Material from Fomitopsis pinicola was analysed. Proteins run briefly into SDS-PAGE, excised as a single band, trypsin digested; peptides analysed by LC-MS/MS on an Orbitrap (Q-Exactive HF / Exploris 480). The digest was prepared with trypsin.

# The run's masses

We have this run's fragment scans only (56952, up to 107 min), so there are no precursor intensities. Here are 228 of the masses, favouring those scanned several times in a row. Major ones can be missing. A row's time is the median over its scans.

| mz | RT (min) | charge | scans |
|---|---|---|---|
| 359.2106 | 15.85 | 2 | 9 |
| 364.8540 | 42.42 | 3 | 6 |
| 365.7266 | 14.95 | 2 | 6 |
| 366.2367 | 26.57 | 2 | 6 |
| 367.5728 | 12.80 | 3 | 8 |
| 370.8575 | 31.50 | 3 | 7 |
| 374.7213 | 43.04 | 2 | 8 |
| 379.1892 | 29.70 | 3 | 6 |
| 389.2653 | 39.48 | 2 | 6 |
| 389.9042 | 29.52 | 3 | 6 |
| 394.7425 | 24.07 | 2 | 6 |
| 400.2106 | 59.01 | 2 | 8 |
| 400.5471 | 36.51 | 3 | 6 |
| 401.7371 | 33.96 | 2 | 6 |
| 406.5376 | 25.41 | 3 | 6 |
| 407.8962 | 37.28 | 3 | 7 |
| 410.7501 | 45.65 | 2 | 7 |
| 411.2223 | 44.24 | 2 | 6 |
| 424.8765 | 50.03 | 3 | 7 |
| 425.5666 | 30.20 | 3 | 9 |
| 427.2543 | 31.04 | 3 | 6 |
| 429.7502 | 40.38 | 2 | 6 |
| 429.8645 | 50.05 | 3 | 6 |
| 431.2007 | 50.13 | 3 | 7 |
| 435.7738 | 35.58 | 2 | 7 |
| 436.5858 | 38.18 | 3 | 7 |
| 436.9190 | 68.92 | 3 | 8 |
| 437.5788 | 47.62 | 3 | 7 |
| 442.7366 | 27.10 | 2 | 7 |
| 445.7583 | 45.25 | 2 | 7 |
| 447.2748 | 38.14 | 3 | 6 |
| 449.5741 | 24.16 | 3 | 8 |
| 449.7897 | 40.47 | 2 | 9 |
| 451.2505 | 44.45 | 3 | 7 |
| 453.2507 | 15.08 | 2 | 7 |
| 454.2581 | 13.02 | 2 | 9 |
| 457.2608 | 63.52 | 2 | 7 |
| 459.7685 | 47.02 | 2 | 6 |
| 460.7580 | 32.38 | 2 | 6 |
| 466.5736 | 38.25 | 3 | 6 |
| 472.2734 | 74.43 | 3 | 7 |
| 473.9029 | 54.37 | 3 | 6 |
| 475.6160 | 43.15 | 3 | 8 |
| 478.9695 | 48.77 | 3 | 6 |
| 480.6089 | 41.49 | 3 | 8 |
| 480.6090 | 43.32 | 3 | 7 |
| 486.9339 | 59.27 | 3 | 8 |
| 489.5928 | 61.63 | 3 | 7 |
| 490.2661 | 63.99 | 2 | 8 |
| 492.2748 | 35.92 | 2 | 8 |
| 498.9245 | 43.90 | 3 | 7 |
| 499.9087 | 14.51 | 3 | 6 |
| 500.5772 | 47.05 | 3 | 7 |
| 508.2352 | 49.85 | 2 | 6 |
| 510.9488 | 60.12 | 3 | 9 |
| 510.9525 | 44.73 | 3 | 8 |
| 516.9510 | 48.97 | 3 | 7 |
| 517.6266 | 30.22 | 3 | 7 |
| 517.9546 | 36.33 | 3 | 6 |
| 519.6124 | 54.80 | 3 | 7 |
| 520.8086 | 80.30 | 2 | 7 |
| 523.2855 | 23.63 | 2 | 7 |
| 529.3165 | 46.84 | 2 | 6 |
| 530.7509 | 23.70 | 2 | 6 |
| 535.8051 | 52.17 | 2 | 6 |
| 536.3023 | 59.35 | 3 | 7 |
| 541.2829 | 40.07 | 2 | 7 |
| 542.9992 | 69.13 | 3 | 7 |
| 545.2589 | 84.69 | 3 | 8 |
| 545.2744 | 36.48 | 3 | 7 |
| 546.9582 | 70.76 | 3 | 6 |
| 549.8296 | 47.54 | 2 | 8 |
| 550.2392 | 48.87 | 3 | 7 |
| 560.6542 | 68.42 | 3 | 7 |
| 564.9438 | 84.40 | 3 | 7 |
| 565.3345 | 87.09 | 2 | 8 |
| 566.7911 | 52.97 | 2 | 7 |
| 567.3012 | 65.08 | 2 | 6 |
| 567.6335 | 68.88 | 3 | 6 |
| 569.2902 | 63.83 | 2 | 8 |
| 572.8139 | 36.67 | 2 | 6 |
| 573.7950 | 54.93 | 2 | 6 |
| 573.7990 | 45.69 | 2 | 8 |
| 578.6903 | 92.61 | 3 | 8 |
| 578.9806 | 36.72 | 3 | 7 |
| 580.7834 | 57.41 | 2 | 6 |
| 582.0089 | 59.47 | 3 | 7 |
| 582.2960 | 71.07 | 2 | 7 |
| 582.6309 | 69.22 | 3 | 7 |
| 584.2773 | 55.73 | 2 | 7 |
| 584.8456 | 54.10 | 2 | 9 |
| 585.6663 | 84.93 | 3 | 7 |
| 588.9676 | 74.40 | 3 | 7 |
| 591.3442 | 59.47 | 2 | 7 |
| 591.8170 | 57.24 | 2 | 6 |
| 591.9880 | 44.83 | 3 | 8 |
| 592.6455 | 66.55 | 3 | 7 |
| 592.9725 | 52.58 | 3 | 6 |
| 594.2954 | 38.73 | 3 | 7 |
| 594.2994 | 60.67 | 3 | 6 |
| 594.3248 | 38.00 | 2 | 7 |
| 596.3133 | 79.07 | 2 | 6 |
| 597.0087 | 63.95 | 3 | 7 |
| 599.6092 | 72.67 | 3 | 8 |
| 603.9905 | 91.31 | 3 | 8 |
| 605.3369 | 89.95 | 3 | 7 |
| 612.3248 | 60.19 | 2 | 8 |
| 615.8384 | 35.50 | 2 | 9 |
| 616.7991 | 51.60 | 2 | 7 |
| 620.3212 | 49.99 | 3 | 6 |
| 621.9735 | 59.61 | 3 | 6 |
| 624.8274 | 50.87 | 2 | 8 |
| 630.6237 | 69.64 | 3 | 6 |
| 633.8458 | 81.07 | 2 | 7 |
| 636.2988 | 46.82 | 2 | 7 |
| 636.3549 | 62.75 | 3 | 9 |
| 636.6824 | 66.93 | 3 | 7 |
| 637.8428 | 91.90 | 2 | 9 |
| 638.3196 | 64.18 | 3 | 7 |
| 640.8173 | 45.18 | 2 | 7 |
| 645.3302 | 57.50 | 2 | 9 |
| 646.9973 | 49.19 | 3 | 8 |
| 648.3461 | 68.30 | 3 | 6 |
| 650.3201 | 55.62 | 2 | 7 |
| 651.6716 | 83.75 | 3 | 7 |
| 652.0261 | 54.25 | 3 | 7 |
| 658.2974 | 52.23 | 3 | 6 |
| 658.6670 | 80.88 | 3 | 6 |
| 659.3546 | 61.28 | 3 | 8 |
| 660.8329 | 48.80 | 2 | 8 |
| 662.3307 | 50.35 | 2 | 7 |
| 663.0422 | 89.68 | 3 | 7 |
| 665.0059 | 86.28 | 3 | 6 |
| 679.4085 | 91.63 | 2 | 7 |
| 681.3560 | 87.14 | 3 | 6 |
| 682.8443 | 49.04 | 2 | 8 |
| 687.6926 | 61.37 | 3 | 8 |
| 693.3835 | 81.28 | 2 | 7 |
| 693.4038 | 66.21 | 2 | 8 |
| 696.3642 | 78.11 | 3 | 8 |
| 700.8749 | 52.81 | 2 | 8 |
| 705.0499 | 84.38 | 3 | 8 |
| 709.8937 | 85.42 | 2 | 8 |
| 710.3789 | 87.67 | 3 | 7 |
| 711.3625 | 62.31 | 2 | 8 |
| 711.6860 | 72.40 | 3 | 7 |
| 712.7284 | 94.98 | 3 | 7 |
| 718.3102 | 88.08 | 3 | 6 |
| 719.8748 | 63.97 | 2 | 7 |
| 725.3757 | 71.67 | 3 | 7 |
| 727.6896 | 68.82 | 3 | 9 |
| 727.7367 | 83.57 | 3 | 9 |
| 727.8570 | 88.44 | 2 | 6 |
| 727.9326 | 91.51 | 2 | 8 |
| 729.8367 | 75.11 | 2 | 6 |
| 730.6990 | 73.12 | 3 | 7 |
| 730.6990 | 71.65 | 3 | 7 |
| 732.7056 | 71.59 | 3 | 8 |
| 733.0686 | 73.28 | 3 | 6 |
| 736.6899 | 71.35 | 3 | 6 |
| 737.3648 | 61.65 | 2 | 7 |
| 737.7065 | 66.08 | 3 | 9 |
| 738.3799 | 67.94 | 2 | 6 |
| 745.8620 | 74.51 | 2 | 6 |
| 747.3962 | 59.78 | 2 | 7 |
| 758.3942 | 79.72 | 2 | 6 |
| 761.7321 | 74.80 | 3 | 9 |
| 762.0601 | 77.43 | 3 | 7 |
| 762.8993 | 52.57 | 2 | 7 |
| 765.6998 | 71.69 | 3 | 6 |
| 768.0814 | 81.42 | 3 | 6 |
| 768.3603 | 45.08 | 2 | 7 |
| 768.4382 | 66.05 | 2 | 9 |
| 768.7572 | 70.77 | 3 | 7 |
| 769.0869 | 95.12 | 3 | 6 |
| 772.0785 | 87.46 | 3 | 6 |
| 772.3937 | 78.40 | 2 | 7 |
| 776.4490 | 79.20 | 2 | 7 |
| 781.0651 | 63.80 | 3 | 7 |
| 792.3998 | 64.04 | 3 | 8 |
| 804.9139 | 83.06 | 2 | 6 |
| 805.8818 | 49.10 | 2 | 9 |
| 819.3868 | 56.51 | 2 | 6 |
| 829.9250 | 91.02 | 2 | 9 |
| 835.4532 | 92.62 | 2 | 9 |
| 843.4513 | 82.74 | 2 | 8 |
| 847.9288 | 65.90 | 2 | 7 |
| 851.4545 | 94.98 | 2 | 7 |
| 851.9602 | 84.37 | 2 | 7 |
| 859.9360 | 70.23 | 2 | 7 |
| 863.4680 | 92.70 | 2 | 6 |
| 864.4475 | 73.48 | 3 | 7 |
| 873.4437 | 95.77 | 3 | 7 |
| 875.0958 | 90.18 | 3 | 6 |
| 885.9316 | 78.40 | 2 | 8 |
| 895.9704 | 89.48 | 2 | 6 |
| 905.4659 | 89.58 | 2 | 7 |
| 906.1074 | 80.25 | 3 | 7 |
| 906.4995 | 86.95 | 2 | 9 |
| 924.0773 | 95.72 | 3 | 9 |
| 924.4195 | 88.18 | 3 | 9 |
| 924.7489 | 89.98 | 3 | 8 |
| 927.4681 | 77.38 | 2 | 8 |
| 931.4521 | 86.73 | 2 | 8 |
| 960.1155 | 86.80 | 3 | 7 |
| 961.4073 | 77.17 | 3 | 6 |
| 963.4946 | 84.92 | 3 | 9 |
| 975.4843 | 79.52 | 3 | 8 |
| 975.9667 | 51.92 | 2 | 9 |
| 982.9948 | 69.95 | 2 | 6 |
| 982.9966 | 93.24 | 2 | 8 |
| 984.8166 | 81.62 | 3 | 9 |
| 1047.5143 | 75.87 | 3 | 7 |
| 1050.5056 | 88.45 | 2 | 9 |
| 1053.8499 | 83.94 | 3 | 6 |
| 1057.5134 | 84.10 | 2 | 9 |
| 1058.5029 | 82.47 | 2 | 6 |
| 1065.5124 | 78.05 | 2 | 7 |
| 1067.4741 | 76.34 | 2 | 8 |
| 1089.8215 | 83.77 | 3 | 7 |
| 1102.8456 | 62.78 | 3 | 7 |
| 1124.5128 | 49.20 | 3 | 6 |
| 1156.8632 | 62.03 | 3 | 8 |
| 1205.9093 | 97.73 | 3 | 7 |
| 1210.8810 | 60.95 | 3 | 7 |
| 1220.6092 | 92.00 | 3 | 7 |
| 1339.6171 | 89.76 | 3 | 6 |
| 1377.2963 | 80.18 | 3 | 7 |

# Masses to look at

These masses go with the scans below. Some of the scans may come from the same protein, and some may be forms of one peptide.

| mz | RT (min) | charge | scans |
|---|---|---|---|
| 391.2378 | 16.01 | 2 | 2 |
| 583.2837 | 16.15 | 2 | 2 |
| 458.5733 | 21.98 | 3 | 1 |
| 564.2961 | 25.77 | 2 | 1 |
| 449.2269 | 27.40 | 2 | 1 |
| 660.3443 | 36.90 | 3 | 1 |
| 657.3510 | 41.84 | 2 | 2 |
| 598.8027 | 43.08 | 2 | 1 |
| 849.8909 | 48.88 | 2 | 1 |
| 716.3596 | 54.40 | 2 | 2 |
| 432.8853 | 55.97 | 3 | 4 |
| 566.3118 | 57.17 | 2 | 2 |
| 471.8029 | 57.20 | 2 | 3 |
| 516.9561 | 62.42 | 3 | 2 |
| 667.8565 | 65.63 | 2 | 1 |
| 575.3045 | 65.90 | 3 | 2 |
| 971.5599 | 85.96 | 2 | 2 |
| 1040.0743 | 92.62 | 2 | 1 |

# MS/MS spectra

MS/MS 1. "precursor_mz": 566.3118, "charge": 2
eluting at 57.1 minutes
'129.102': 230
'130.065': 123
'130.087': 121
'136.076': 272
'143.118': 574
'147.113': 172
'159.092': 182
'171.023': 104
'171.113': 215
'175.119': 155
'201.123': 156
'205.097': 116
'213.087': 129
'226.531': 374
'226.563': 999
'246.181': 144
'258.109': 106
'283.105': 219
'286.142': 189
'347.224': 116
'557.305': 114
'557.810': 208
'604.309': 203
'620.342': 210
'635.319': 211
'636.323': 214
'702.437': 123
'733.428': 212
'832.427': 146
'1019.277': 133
Candidate sequences:
  QGNVLSTWVK	0.90
Protein: Amidohydrolase-related domain-containing protein (FOMPIDRAFT_88546, S8FDT7, Fomitopsis schrenkii)
Peaks accounted for:
'129.102': 230 [y1-H2O]
'130.065': 123 [?]
'130.087': 121 [y1-NH3]
'136.076': 272 [?]
'143.118': 574 [?]
'147.113': 172 [y1]
'159.092': 182 [imm W]
'171.023': 104 [?]
'171.113': 215 [?]
'175.119': 155 [?]
'201.123': 156 [?]
'205.097': 116 [?]
'213.087': 129 [?]
'226.531': 374 [?]
'226.563': 999 [?]
'246.181': 144 [y2]
'258.109': 106 [?]
'283.105': 219 [b3-NH3]
'286.142': 189 [?]
'347.224': 116 [?]
'557.305': 114 [precursor-H2O++]
'557.810': 208 [?]
'604.309': 203 [?]
'620.342': 210 [y5]
'635.319': 211 [?]
'636.323': 214 [?]
'702.437': 123 [?]
'733.428': 212 [y6]
'832.427': 146 [?]
'1019.277': 133 [?]

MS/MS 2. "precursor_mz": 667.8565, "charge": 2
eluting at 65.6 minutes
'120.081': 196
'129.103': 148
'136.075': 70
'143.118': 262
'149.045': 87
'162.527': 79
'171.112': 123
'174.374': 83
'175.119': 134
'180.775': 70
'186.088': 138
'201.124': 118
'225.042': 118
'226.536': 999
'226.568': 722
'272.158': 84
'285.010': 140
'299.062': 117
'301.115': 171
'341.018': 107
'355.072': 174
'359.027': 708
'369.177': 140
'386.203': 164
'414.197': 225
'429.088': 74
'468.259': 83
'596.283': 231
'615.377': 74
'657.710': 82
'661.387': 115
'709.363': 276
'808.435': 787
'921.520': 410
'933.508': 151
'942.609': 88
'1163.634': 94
Candidate sequences:
  GGADLIVLYNSGR	0.99
Protein: TIM-barrel domain-containing protein (FOMPIDRAFT_1019943, S8DTQ8, Fomitopsis schrenkii)
Peaks accounted for:
'120.081': 196 [?]
'129.103': 148 [?]
'136.075': 70 [imm Y]
'143.118': 262 [?]
'149.045': 87 [?]
'162.527': 79 [?]
'171.112': 123 [?]
'174.374': 83 [?]
'175.119': 134 [y1]
'180.775': 70 [?]
'186.088': 138 [b3]
'201.124': 118 [?]
'225.042': 118 [?]
'226.536': 999 [?]
'226.568': 722 [?]
'272.158': 84 [?]
'285.010': 140 [?]
'299.062': 117 [?]
'301.115': 171 [b4]
'341.018': 107 [?]
'355.072': 174 [?]
'359.027': 708 [?]
'369.177': 140 [?]
'386.203': 164 [a5]
'414.197': 225 [b5]
'429.088': 74 [?]
'468.259': 83 [?]
'596.283': 231 [y5]
'615.377': 74 [?]
'657.710': 82 [?]
'661.387': 115 [?]
'709.363': 276 [y6]
'808.435': 787 [y7]
'921.520': 410 [y8]
'933.508': 151 [?]
'942.609': 88 [?]
'1163.634': 94 [?]

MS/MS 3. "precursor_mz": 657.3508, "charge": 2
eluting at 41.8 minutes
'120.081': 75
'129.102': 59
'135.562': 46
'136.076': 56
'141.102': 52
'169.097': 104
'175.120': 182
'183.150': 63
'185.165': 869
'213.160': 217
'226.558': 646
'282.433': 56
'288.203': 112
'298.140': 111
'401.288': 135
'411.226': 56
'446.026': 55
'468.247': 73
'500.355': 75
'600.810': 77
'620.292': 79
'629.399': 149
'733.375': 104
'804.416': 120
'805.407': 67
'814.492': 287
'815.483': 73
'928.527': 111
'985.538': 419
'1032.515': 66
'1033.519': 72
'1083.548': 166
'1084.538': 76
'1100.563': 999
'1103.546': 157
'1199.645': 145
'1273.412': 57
Candidate sequences:
  LPAEVAIEENTK	0.90
Protein: TIM-barrel domain-containing protein (FOMPIDRAFT_1019943, S8DTQ8, Fomitopsis schrenkii)
Peaks accounted for:
'120.081': 75 [?]
'129.102': 59 [y1-H2O]
'135.562': 46 [?]
'136.076': 56 [?]
'141.102': 52 [?]
'169.097': 104 [?]
'175.120': 182 [?]
'183.150': 63 [a2]
'185.165': 869 [?]
'213.160': 217 [?]
'226.558': 646 [?]
'282.433': 56 [?]
'288.203': 112 [?]
'298.140': 111 [?]
'401.288': 135 [?]
'411.226': 56 [b4]
'446.026': 55 [?]
'468.247': 73 [?]
'500.355': 75 [?]
'600.810': 77 [y11++]
'620.292': 79 [y5]
'629.399': 149 [?]
'733.375': 104 [y6]
'804.416': 120 [y7]
'805.407': 67 [?]
'814.492': 287 [?]
'815.483': 73 [?]
'928.527': 111 [?]
'985.538': 419 [?]
'1032.515': 66 [y9]
'1033.519': 72 [y9 isotope]
'1083.548': 166 [?]
'1084.538': 76 [?]
'1100.563': 999 [?]
'1103.546': 157 [y10]
'1199.645': 145 [?]
'1273.412': 57 [?]

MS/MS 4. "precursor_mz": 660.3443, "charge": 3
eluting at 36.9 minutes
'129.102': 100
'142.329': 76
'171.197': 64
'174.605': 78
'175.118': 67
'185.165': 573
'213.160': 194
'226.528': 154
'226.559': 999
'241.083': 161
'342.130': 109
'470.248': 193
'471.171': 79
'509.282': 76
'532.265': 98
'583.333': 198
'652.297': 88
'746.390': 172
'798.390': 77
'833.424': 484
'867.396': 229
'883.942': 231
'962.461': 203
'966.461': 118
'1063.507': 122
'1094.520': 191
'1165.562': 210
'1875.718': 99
Candidate sequences:
  LVSSIADKAQVNTQEYGR	0.90
Protein: Proteasome subunit alpha type (FOMPIDRAFT_161374, S8F277, Fomitopsis schrenkii)
Peaks accounted for:
'129.102': 100 [?]
'142.329': 76 [?]
'171.197': 64 [?]
'174.605': 78 [?]
'175.118': 67 [y1]
'185.165': 573 [a2]
'213.160': 194 [b2]
'226.528': 154 [?]
'226.559': 999 [?]
'241.083': 161 [?]
'342.130': 109 [?]
'470.248': 193 [?]
'471.171': 79 [?]
'509.282': 76 [?]
'532.265': 98 [?]
'583.333': 198 [?]
'652.297': 88 [y5]
'746.390': 172 [?]
'798.390': 77 [?]
'833.424': 484 [?]
'867.396': 229 [y7]
'883.942': 231 [y16++]
'962.461': 203 [?]
'966.461': 118 [y8]
'1063.507': 122 [?]
'1094.520': 191 [y9]
'1165.562': 210 [y10]
'1875.718': 99 [?]

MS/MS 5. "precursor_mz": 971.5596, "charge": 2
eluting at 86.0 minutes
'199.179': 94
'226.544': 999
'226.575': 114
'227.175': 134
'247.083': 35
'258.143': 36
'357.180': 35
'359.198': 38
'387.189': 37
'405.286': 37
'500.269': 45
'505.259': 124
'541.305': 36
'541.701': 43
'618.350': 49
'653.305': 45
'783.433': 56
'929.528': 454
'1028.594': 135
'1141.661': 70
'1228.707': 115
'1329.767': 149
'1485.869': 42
Candidate sequences:
  IIETGVTSLVPTIITQEK	0.99
Protein: Amidohydrolase-related domain-containing protein (FOMPIDRAFT_88546, S8FDT7, Fomitopsis schrenkii)
Peaks accounted for:
'199.179': 94 [a2]
'226.544': 999 [?]
'226.575': 114 [?]
'227.175': 134 [b2]
'247.083': 35 [?]
'258.143': 36 [y2-H2O]
'357.180': 35 [?]
'359.198': 38 [?]
'387.189': 37 [y3-NH3]
'405.286': 37 [?]
'500.269': 45 [?]
'505.259': 124 [y4]
'541.305': 36 [?]
'541.701': 43 [?]
'618.350': 49 [y5]
'653.305': 45 [?]
'783.433': 56 [b8-H2O]
'929.528': 454 [y8]
'1028.594': 135 [y9]
'1141.661': 70 [y10]
'1228.707': 115 [y11]
'1329.767': 149 [y12]
'1485.869': 42 [y14]

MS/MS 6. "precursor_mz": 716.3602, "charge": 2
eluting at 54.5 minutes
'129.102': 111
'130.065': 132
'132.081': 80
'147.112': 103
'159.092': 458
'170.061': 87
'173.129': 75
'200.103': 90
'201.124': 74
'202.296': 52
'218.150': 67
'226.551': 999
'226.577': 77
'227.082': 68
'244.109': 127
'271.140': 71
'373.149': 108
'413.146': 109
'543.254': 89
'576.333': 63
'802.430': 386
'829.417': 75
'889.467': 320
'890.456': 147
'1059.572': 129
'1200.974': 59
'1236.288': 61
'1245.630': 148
Candidate sequences:
  WGEGLSPESSALAK	0.99
Protein: Flavin reductase like domain-containing protein (FOMPIDRAFT_38483, S8FTC5, Fomitopsis schrenkii)
Peaks accounted for:
'129.102': 111 [y1-H2O]
'130.065': 132 [?]
'132.081': 80 [?]
'147.112': 103 [y1]
'159.092': 458 [imm W]
'170.061': 87 [?]
'173.129': 75 [?]
'200.103': 90 [?]
'201.124': 74 [y2-NH3]
'202.296': 52 [?]
'218.150': 67 [y2]
'226.551': 999 [?]
'226.577': 77 [?]
'227.082': 68 [?]
'244.109': 127 [b2]
'271.140': 71 [?]
'373.149': 108 [b3]
'413.146': 109 [?]
'543.254': 89 [b5]
'576.333': 63 [y6]
'802.430': 386 [y8]
'829.417': 75 [?]
'889.467': 320 [y9]
'890.456': 147 [?]
'1059.572': 129 [y11]
'1200.974': 59 [?]
'1236.288': 61 [?]
'1245.630': 148 [y13]

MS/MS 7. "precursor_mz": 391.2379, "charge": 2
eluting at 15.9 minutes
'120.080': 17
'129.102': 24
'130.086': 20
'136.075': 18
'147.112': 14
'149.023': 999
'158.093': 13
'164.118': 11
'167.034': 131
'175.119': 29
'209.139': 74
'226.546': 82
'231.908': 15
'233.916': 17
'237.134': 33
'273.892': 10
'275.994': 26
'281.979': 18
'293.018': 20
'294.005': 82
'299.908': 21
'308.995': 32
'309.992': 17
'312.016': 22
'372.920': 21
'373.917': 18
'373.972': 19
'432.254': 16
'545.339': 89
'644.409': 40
Candidate sequences:
  HVLLSGR	0.98
Protein: Glycylpeptide N-tetradecanoyltransferase (FOMPIDRAFT_1032890, S8F0T4, Fomitopsis schrenkii)
Peaks accounted for:
'120.080': 17 [?]
'129.102': 24 [?]
'130.086': 20 [?]
'136.075': 18 [?]
'147.112': 14 [?]
'149.023': 999 [?]
'158.093': 13 [y1-NH3]
'164.118': 11 [?]
'167.034': 131 [?]
'175.119': 29 [y1]
'209.139': 74 [a2]
'226.546': 82 [?]
'231.908': 15 [?]
'233.916': 17 [?]
'237.134': 33 [b2]
'273.892': 10 [?]
'275.994': 26 [?]
'281.979': 18 [?]
'293.018': 20 [?]
'294.005': 82 [?]
'299.908': 21 [?]
'308.995': 32 [?]
'309.992': 17 [?]
'312.016': 22 [?]
'372.920': 21 [?]
'373.917': 18 [?]
'373.972': 19 [?]
'432.254': 16 [y4]
'545.339': 89 [y5]
'644.409': 40 [y6]

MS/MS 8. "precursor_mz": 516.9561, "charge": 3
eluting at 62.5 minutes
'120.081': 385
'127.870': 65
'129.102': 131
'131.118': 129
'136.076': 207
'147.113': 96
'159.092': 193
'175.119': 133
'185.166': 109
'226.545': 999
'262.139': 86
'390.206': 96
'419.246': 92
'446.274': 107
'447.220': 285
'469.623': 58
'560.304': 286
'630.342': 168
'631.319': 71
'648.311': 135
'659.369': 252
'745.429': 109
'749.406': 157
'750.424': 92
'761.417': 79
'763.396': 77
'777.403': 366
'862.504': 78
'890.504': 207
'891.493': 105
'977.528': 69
Candidate sequences:
  RPYGVGFLVIGQDK	0.99
Protein: Proteasome subunit alpha type (FOMPIDRAFT_161374, S8F277, Fomitopsis schrenkii)
Peaks accounted for:
'120.081': 385 [imm F]
'127.870': 65 [?]
'129.102': 131 [y1-H2O]
'131.118': 129 [?]
'136.076': 207 [imm Y]
'147.113': 96 [y1]
'159.092': 193 [?]
'175.119': 133 [?]
'185.166': 109 [?]
'226.545': 999 [?]
'262.139': 86 [y2]
'390.206': 96 [y3]
'419.246': 92 [?]
'446.274': 107 [?]
'447.220': 285 [y4]
'469.623': 58 [?]
'560.304': 286 [y5]
'630.342': 168 [b6]
'631.319': 71 [?]
'648.311': 135 [?]
'659.369': 252 [y6]
'745.429': 109 [?]
'749.406': 157 [a7]
'750.424': 92 [?]
'761.417': 79 [?]
'763.396': 77 [?]
'777.403': 366 [b7]
'862.504': 78 [?]
'890.504': 207 [b8]
'891.493': 105 [?]
'977.528': 69 [?]

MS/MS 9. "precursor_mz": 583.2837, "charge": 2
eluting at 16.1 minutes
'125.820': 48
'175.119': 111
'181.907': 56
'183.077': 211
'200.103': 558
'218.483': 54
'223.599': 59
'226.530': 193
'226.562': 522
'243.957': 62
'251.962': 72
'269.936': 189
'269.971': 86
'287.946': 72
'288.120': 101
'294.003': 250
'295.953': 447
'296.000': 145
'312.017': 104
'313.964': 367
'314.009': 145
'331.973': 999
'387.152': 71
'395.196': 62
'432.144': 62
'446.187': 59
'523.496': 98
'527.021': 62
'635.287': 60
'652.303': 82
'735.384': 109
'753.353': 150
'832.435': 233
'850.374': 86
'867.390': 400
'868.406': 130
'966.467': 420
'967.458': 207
Compared with scan 4, this peptide measures about 813.46 Da lighter. The peaks in common include that scan's y1, y5, y7 and y8.
Candidate sequences:
  AQVNTQEYGR	0.99
Protein: Proteasome subunit alpha type (FOMPIDRAFT_161374, S8F277, Fomitopsis schrenkii)
Peaks accounted for:
'125.820': 48 [?]
'175.119': 111 [y1]
'181.907': 56 [?]
'183.077': 211 [b2-NH3]
'200.103': 558 [b2]
'218.483': 54 [?]
'223.599': 59 [?]
'226.530': 193 [?]
'226.562': 522 [?]
'243.957': 62 [?]
'251.962': 72 [?]
'269.936': 189 [?]
'269.971': 86 [?]
'287.946': 72 [?]
'288.120': 101 [?]
'294.003': 250 [?]
'295.953': 447 [?]
'296.000': 145 [?]
'312.017': 104 [?]
'313.964': 367 [?]
'314.009': 145 [?]
'331.973': 999 [?]
'387.152': 71 [?]
'395.196': 62 [?]
'432.144': 62 [?]
'446.187': 59 [?]
'523.496': 98 [?]
'527.021': 62 [?]
'635.287': 60 [?]
'652.303': 82 [y5]
'735.384': 109 [?]
'753.353': 150 [y6]
'832.435': 233 [?]
'850.374': 86 [y7-NH3]
'867.390': 400 [y7]
'868.406': 130 [?]
'966.467': 420 [y8]
'967.458': 207 [?]

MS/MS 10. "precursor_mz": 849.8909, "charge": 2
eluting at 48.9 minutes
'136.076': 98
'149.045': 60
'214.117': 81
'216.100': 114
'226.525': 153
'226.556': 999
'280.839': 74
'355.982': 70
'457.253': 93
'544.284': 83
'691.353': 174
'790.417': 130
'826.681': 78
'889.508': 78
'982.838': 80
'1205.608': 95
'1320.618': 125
Candidate sequences:
  NTYDSDNVVFSPQGR	0.99
Protein: Proteasome subunit alpha type (FOMPIDRAFT_161374, S8F277, Fomitopsis schrenkii)
Peaks accounted for:
'136.076': 98 [imm Y]
'149.045': 60 [?]
'214.117': 81 [?]
'216.100': 114 [b2]
'226.525': 153 [?]
'226.556': 999 [?]
'280.839': 74 [?]
'355.982': 70 [?]
'457.253': 93 [y4]
'544.284': 83 [y5]
'691.353': 174 [y6]
'790.417': 130 [y7]
'826.681': 78 [?]
'889.508': 78 [?]
'982.838': 80 [?]
'1205.608': 95 [?]
'1320.618': 125 [y12]

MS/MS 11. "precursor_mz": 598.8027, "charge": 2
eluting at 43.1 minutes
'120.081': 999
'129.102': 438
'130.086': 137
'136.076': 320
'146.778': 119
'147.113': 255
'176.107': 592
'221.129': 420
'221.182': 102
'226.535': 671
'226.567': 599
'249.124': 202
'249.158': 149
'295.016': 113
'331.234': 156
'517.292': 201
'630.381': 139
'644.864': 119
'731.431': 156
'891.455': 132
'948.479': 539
Candidate sequences:
  FTGC[+57.0215]TLGEAIK	0.99
Protein: Amidohydrolase-related domain-containing protein (FOMPIDRAFT_88546, S8FDT7, Fomitopsis schrenkii)
Peaks accounted for:
'120.081': 999 [imm F]
'129.102': 438 [y1-H2O]
'130.086': 137 [y1-NH3]
'136.076': 320 [?]
'146.778': 119 [?]
'147.113': 255 [y1]
'176.107': 592 [?]
'221.129': 420 [a2]
'221.182': 102 [?]
'226.535': 671 [?]
'226.567': 599 [?]
'249.124': 202 [b2]
'249.158': 149 [?]
'295.016': 113 [?]
'331.234': 156 [y3]
'517.292': 201 [y5]
'630.381': 139 [y6]
'644.864': 119 [?]
'731.431': 156 [y7]
'891.455': 132 [y8]
'948.479': 539 [y9]

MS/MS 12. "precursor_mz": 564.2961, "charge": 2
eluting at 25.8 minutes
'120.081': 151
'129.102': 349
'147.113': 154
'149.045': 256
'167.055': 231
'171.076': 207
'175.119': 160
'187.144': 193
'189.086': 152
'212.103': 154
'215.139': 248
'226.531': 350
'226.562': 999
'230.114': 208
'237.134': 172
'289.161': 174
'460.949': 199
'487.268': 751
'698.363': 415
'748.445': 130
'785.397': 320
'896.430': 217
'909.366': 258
Candidate sequences:
  LTQSPNPGWK	0.99
Protein: Flavin reductase like domain-containing protein (FOMPIDRAFT_38483, S8FTC5, Fomitopsis schrenkii)
Peaks accounted for:
'120.081': 151 [?]
'129.102': 349 [y1-H2O]
'147.113': 154 [y1]
'149.045': 256 [?]
'167.055': 231 [?]
'171.076': 207 [?]
'175.119': 160 [?]
'187.144': 193 [a2]
'189.086': 152 [?]
'212.103': 154 [?]
'215.139': 248 [b2]
'226.531': 350 [?]
'226.562': 999 [?]
'230.114': 208 [?]
'237.134': 172 [?]
'289.161': 174 [?]
'460.949': 199 [?]
'487.268': 751 [y4]
'698.363': 415 [y6]
'748.445': 130 [?]
'785.397': 320 [y7]
'896.430': 217 [y8-NH3]
'909.366': 258 [?]

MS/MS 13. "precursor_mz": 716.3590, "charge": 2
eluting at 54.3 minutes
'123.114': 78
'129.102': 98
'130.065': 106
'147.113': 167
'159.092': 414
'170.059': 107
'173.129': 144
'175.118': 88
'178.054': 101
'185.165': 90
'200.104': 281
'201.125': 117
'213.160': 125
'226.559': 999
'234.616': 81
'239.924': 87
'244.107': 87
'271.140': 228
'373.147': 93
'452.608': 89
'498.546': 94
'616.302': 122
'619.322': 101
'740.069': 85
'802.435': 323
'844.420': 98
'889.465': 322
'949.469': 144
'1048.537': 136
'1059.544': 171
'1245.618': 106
Same precursor as scan 6 and at about the same time. The peaks in common include that scan's b2, b3, y1, y8, y9 and y13.
Candidate sequences:
  WGEGLSPESSALAK	0.90
Protein: Flavin reductase like domain-containing protein (FOMPIDRAFT_38483, S8FTC5, Fomitopsis schrenkii)
Peaks accounted for:
'123.114': 78 [?]
'129.102': 98 [y1-H2O]
'130.065': 106 [?]
'147.113': 167 [y1]
'159.092': 414 [imm W]
'170.059': 107 [?]
'173.129': 144 [?]
'175.118': 88 [?]
'178.054': 101 [?]
'185.165': 90 [?]
'200.104': 281 [?]
'201.125': 117 [y2-NH3]
'213.160': 125 [?]
'226.559': 999 [?]
'234.616': 81 [?]
'239.924': 87 [?]
'244.107': 87 [b2]
'271.140': 228 [?]
'373.147': 93 [b3]
'452.608': 89 [?]
'498.546': 94 [?]
'616.302': 122 [?]
'619.322': 101 [?]
'740.069': 85 [?]
'802.435': 323 [y8]
'844.420': 98 [?]
'889.465': 322 [y9]
'949.469': 144 [?]
'1048.537': 136 [?]
'1059.544': 171 [?]
'1245.618': 106 [y13]

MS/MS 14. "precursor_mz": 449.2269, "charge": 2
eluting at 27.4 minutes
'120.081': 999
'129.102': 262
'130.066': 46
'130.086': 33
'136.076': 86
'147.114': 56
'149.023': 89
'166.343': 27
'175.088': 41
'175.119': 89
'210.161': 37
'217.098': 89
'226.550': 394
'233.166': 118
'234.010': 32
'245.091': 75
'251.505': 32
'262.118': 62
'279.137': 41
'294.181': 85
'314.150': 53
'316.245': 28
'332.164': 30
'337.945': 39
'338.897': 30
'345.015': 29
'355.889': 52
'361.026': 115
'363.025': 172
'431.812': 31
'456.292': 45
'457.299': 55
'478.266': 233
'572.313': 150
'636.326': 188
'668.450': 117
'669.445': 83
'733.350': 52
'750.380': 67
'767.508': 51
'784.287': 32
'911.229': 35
Candidate sequences:
  FNSAPSFK	0.99
Protein: Flavin reductase like domain-containing protein (FOMPIDRAFT_38483, S8FTC5, Fomitopsis schrenkii)
Peaks accounted for:
'120.081': 999 [imm F]
'129.102': 262 [y1-H2O]
'130.066': 46 [?]
'130.086': 33 [y1-NH3]
'136.076': 86 [?]
'147.114': 56 [y1]
'149.023': 89 [?]
'166.343': 27 [?]
'175.088': 41 [?]
'175.119': 89 [?]
'210.161': 37 [?]
'217.098': 89 [?]
'226.550': 394 [?]
'233.166': 118 [?]
'234.010': 32 [?]
'245.091': 75 [b2-NH3]
'251.505': 32 [?]
'262.118': 62 [b2]
'279.137': 41 [?]
'294.181': 85 [y2]
'314.150': 53 [?]
'316.245': 28 [?]
'332.164': 30 [?]
'337.945': 39 [?]
'338.897': 30 [?]
'345.015': 29 [?]
'355.889': 52 [?]
'361.026': 115 [?]
'363.025': 172 [?]
'431.812': 31 [?]
'456.292': 45 [?]
'457.299': 55 [?]
'478.266': 233 [y4]
'572.313': 150 [?]
'636.326': 188 [y6]
'668.450': 117 [?]
'669.445': 83 [?]
'733.350': 52 [y7-NH3]
'750.380': 67 [y7]
'767.508': 51 [?]
'784.287': 32 [?]
'911.229': 35 [?]

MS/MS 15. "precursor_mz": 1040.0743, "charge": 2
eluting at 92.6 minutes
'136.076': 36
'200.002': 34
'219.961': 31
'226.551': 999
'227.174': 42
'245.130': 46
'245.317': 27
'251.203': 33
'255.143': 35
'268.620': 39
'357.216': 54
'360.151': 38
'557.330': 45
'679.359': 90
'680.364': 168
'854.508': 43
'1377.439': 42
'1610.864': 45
Candidate sequences:
  IITAAPEIEGVMPSIPELAK	0.60
Protein: Amidohydrolase-related domain-containing protein (FOMPIDRAFT_88546, S8FDT7, Fomitopsis schrenkii), if the peptide is right
Peaks accounted for:
'136.076': 36 [?]
'200.002': 34 [?]
'219.961': 31 [?]
'226.551': 999 [?]
'227.174': 42 [b2]
'245.130': 46 [?]
'245.317': 27 [?]
'251.203': 33 [?]
'255.143': 35 [?]
'268.620': 39 [?]
'357.216': 54 [?]
'360.151': 38 [?]
'557.330': 45 [y5]
'679.359': 90 [?]
'680.364': 168 [?]
'854.508': 43 [y8]
'1377.439': 42 [?]
'1610.864': 45 [?]

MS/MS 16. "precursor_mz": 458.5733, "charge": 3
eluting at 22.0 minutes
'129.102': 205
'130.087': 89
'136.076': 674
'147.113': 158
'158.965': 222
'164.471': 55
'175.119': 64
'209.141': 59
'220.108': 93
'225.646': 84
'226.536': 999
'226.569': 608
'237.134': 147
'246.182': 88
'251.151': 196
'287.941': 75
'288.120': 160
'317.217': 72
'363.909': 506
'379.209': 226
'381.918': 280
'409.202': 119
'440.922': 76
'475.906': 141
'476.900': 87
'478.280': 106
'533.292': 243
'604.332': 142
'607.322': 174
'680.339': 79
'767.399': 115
Candidate sequences:
  LHQVEYASEAVK	0.99
Protein: Proteasome subunit alpha type (FOMPIDRAFT_161374, S8F277, Fomitopsis schrenkii)
Peaks accounted for:
'129.102': 205 [y1-H2O]
'130.087': 89 [y1-NH3]
'136.076': 674 [imm Y]
'147.113': 158 [y1]
'158.965': 222 [?]
'164.471': 55 [?]
'175.119': 64 [?]
'209.141': 59 [?]
'220.108': 93 [?]
'225.646': 84 [?]
'226.536': 999 [?]
'226.569': 608 [?]
'237.134': 147 [?]
'246.182': 88 [y2]
'251.151': 196 [b2]
'287.941': 75 [?]
'288.120': 160 [int. ASE]
'317.217': 72 [y3]
'363.909': 506 [?]
'379.209': 226 [b3]
'381.918': 280 [?]
'409.202': 119 [?]
'440.922': 76 [?]
'475.906': 141 [?]
'476.900': 87 [?]
'478.280': 106 [b4]
'533.292': 243 [y5]
'604.332': 142 [y6]
'607.322': 174 [b5]
'680.339': 79 [?]
'767.399': 115 [y7]

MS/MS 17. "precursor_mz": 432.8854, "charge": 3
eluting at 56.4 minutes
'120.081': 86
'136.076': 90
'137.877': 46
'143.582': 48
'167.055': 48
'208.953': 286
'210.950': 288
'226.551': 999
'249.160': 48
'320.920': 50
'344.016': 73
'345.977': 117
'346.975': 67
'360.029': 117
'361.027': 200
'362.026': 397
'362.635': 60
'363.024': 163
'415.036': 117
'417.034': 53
Candidate sequences: unassigned

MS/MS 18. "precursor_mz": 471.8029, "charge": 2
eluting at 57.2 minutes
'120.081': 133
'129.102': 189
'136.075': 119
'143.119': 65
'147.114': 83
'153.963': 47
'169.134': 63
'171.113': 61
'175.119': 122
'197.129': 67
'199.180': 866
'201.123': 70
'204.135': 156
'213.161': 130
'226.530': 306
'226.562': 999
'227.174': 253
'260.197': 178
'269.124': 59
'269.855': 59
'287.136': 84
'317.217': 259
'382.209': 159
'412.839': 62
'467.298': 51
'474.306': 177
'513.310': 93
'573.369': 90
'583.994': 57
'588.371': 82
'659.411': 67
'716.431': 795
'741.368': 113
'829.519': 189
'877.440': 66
Candidate sequences:
  ILGAASILGK	0.99
Protein: Acetoin reductase family protein (DAEQUDRAFT_333269, A0A165PME1, Daedalea quercina)
Peaks accounted for:
'120.081': 133 [?]
'129.102': 189 [y1-H2O]
'136.075': 119 [?]
'143.119': 65 [int. LG-CO]
'147.114': 83 [y1]
'153.963': 47 [?]
'169.134': 63 [?]
'171.113': 61 [int. LG]
'175.119': 122 [?]
'197.129': 67 [?]
'199.180': 866 [a2]
'201.123': 70 [int. SI]
'204.135': 156 [y2]
'213.161': 130 [?]
'226.530': 306 [?]
'226.562': 999 [?]
'227.174': 253 [b2]
'260.197': 178 [?]
'269.124': 59 [?]
'269.855': 59 [?]
'287.136': 84 [int. GAAS]
'317.217': 259 [y3]
'382.209': 159 [?]
'412.839': 62 [?]
'467.298': 51 [?]
'474.306': 177 [?]
'513.310': 93 [b6]
'573.369': 90 [?]
'583.994': 57 [?]
'588.371': 82 [y6]
'659.411': 67 [y7]
'716.431': 795 [y8]
'741.368': 113 [?]
'829.519': 189 [y9]
'877.440': 66 [?]

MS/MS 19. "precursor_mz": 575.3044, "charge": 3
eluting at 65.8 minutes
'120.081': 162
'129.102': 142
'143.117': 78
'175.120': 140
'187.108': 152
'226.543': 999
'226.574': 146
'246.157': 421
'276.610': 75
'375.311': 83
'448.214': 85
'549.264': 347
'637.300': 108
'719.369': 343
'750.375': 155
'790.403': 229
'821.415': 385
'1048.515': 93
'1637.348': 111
Candidate sequences:
  IDDHVGIAIAGLTSDAR	0.99
Protein: Proteasome subunit alpha type (FOMPIDRAFT_161374, S8F277, Fomitopsis schrenkii)
Peaks accounted for:
'120.081': 162 [?]
'129.102': 142 [?]
'143.117': 78 [?]
'175.120': 140 [y1]
'187.108': 152 [?]
'226.543': 999 [?]
'226.574': 146 [?]
'246.157': 421 [y2]
'276.610': 75 [?]
'375.311': 83 [?]
'448.214': 85 [y4]
'549.264': 347 [y5]
'637.300': 108 [b6]
'719.369': 343 [y7]
'750.375': 155 [b7]
'790.403': 229 [y8]
'821.415': 385 [b8]
'1048.515': 93 [?]
'1637.348': 111 [?]

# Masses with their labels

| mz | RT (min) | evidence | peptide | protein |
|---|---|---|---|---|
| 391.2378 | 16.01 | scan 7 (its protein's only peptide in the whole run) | HVLLSGR | Glycylpeptide N-tetradecanoyltransferase (S8F0T4) (rests on one peptide) |
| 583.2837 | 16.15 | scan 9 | AQVNTQEYGR | Proteasome subunit alpha type (S8F277) |
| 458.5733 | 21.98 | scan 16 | LHQVEYASEAVK | Proteasome subunit alpha type (S8F277) |
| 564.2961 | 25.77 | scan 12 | LTQSPNPGWK | Flavin reductase like domain-containing protein (S8FTC5) |
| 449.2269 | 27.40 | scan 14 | FNSAPSFK | Flavin reductase like domain-containing protein (S8FTC5) |
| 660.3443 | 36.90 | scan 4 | LVSSIADKAQVNTQEYGR | Proteasome subunit alpha type (S8F277) |
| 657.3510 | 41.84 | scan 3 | LPAEVAIEENTK | TIM-barrel domain-containing protein (S8DTQ8) |
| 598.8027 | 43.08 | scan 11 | FTGC[+57.0215]TLGEAIK | Amidohydrolase-related domain-containing protein (S8FDT7) |
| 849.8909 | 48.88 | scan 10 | NTYDSDNVVFSPQGR | Proteasome subunit alpha type (S8F277) |
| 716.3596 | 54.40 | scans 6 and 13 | WGEGLSPESSALAK | Flavin reductase like domain-containing protein (S8FTC5) |
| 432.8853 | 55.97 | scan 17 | unknown | - |
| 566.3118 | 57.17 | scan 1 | QGNVLSTWVK | Amidohydrolase-related domain-containing protein (S8FDT7) |
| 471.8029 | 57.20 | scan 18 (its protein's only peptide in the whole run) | ILGAASILGK | Acetoin reductase family protein (A0A165PME1) (rests on one peptide) |
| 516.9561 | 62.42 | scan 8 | RPYGVGFLVIGQDK | Proteasome subunit alpha type (S8F277) |
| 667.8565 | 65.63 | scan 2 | GGADLIVLYNSGR | TIM-barrel domain-containing protein (S8DTQ8) |
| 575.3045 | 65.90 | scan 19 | IDDHVGIAIAGLTSDAR | Proteasome subunit alpha type (S8F277) |
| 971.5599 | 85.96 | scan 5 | IIETGVTSLVPTIITQEK | Amidohydrolase-related domain-containing protein (S8FDT7) |
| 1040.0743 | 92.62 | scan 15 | IITAAPEIEGVMPSIPELAK (uncertain) | Amidohydrolase-related domain-containing protein (S8FDT7), if the peptide is right |

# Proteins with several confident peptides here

- Scans 1, 5 and 11: 3 peptides of Amidohydrolase-related domain-containing protein (FOMPIDRAFT_88546, S8FDT7, Fomitopsis schrenkii). These scans cover residues 99-116, 440-450 and 483-492 of its 500 residues. Scan 15 may belong here too.
- Scans 2 and 3: 2 peptides of TIM-barrel domain-containing protein (FOMPIDRAFT_1019943, S8DTQ8, Fomitopsis schrenkii). These scans cover residues 41-53 and 259-270 of its 279 residues.
- Scans 4, 8, 9, 10, 16 and 19: 6 peptides of Proteasome subunit alpha type (FOMPIDRAFT_161374, S8F277, Fomitopsis schrenkii). These scans cover residues 4-30, 66-82 and 108-139 of its 286 residues.
- Scans 6, 12, 13 and 14: 3 peptides of Flavin reductase like domain-containing protein (FOMPIDRAFT_38483, S8FTC5, Fomitopsis schrenkii). These scans cover residues 26-57 of its 292 residues.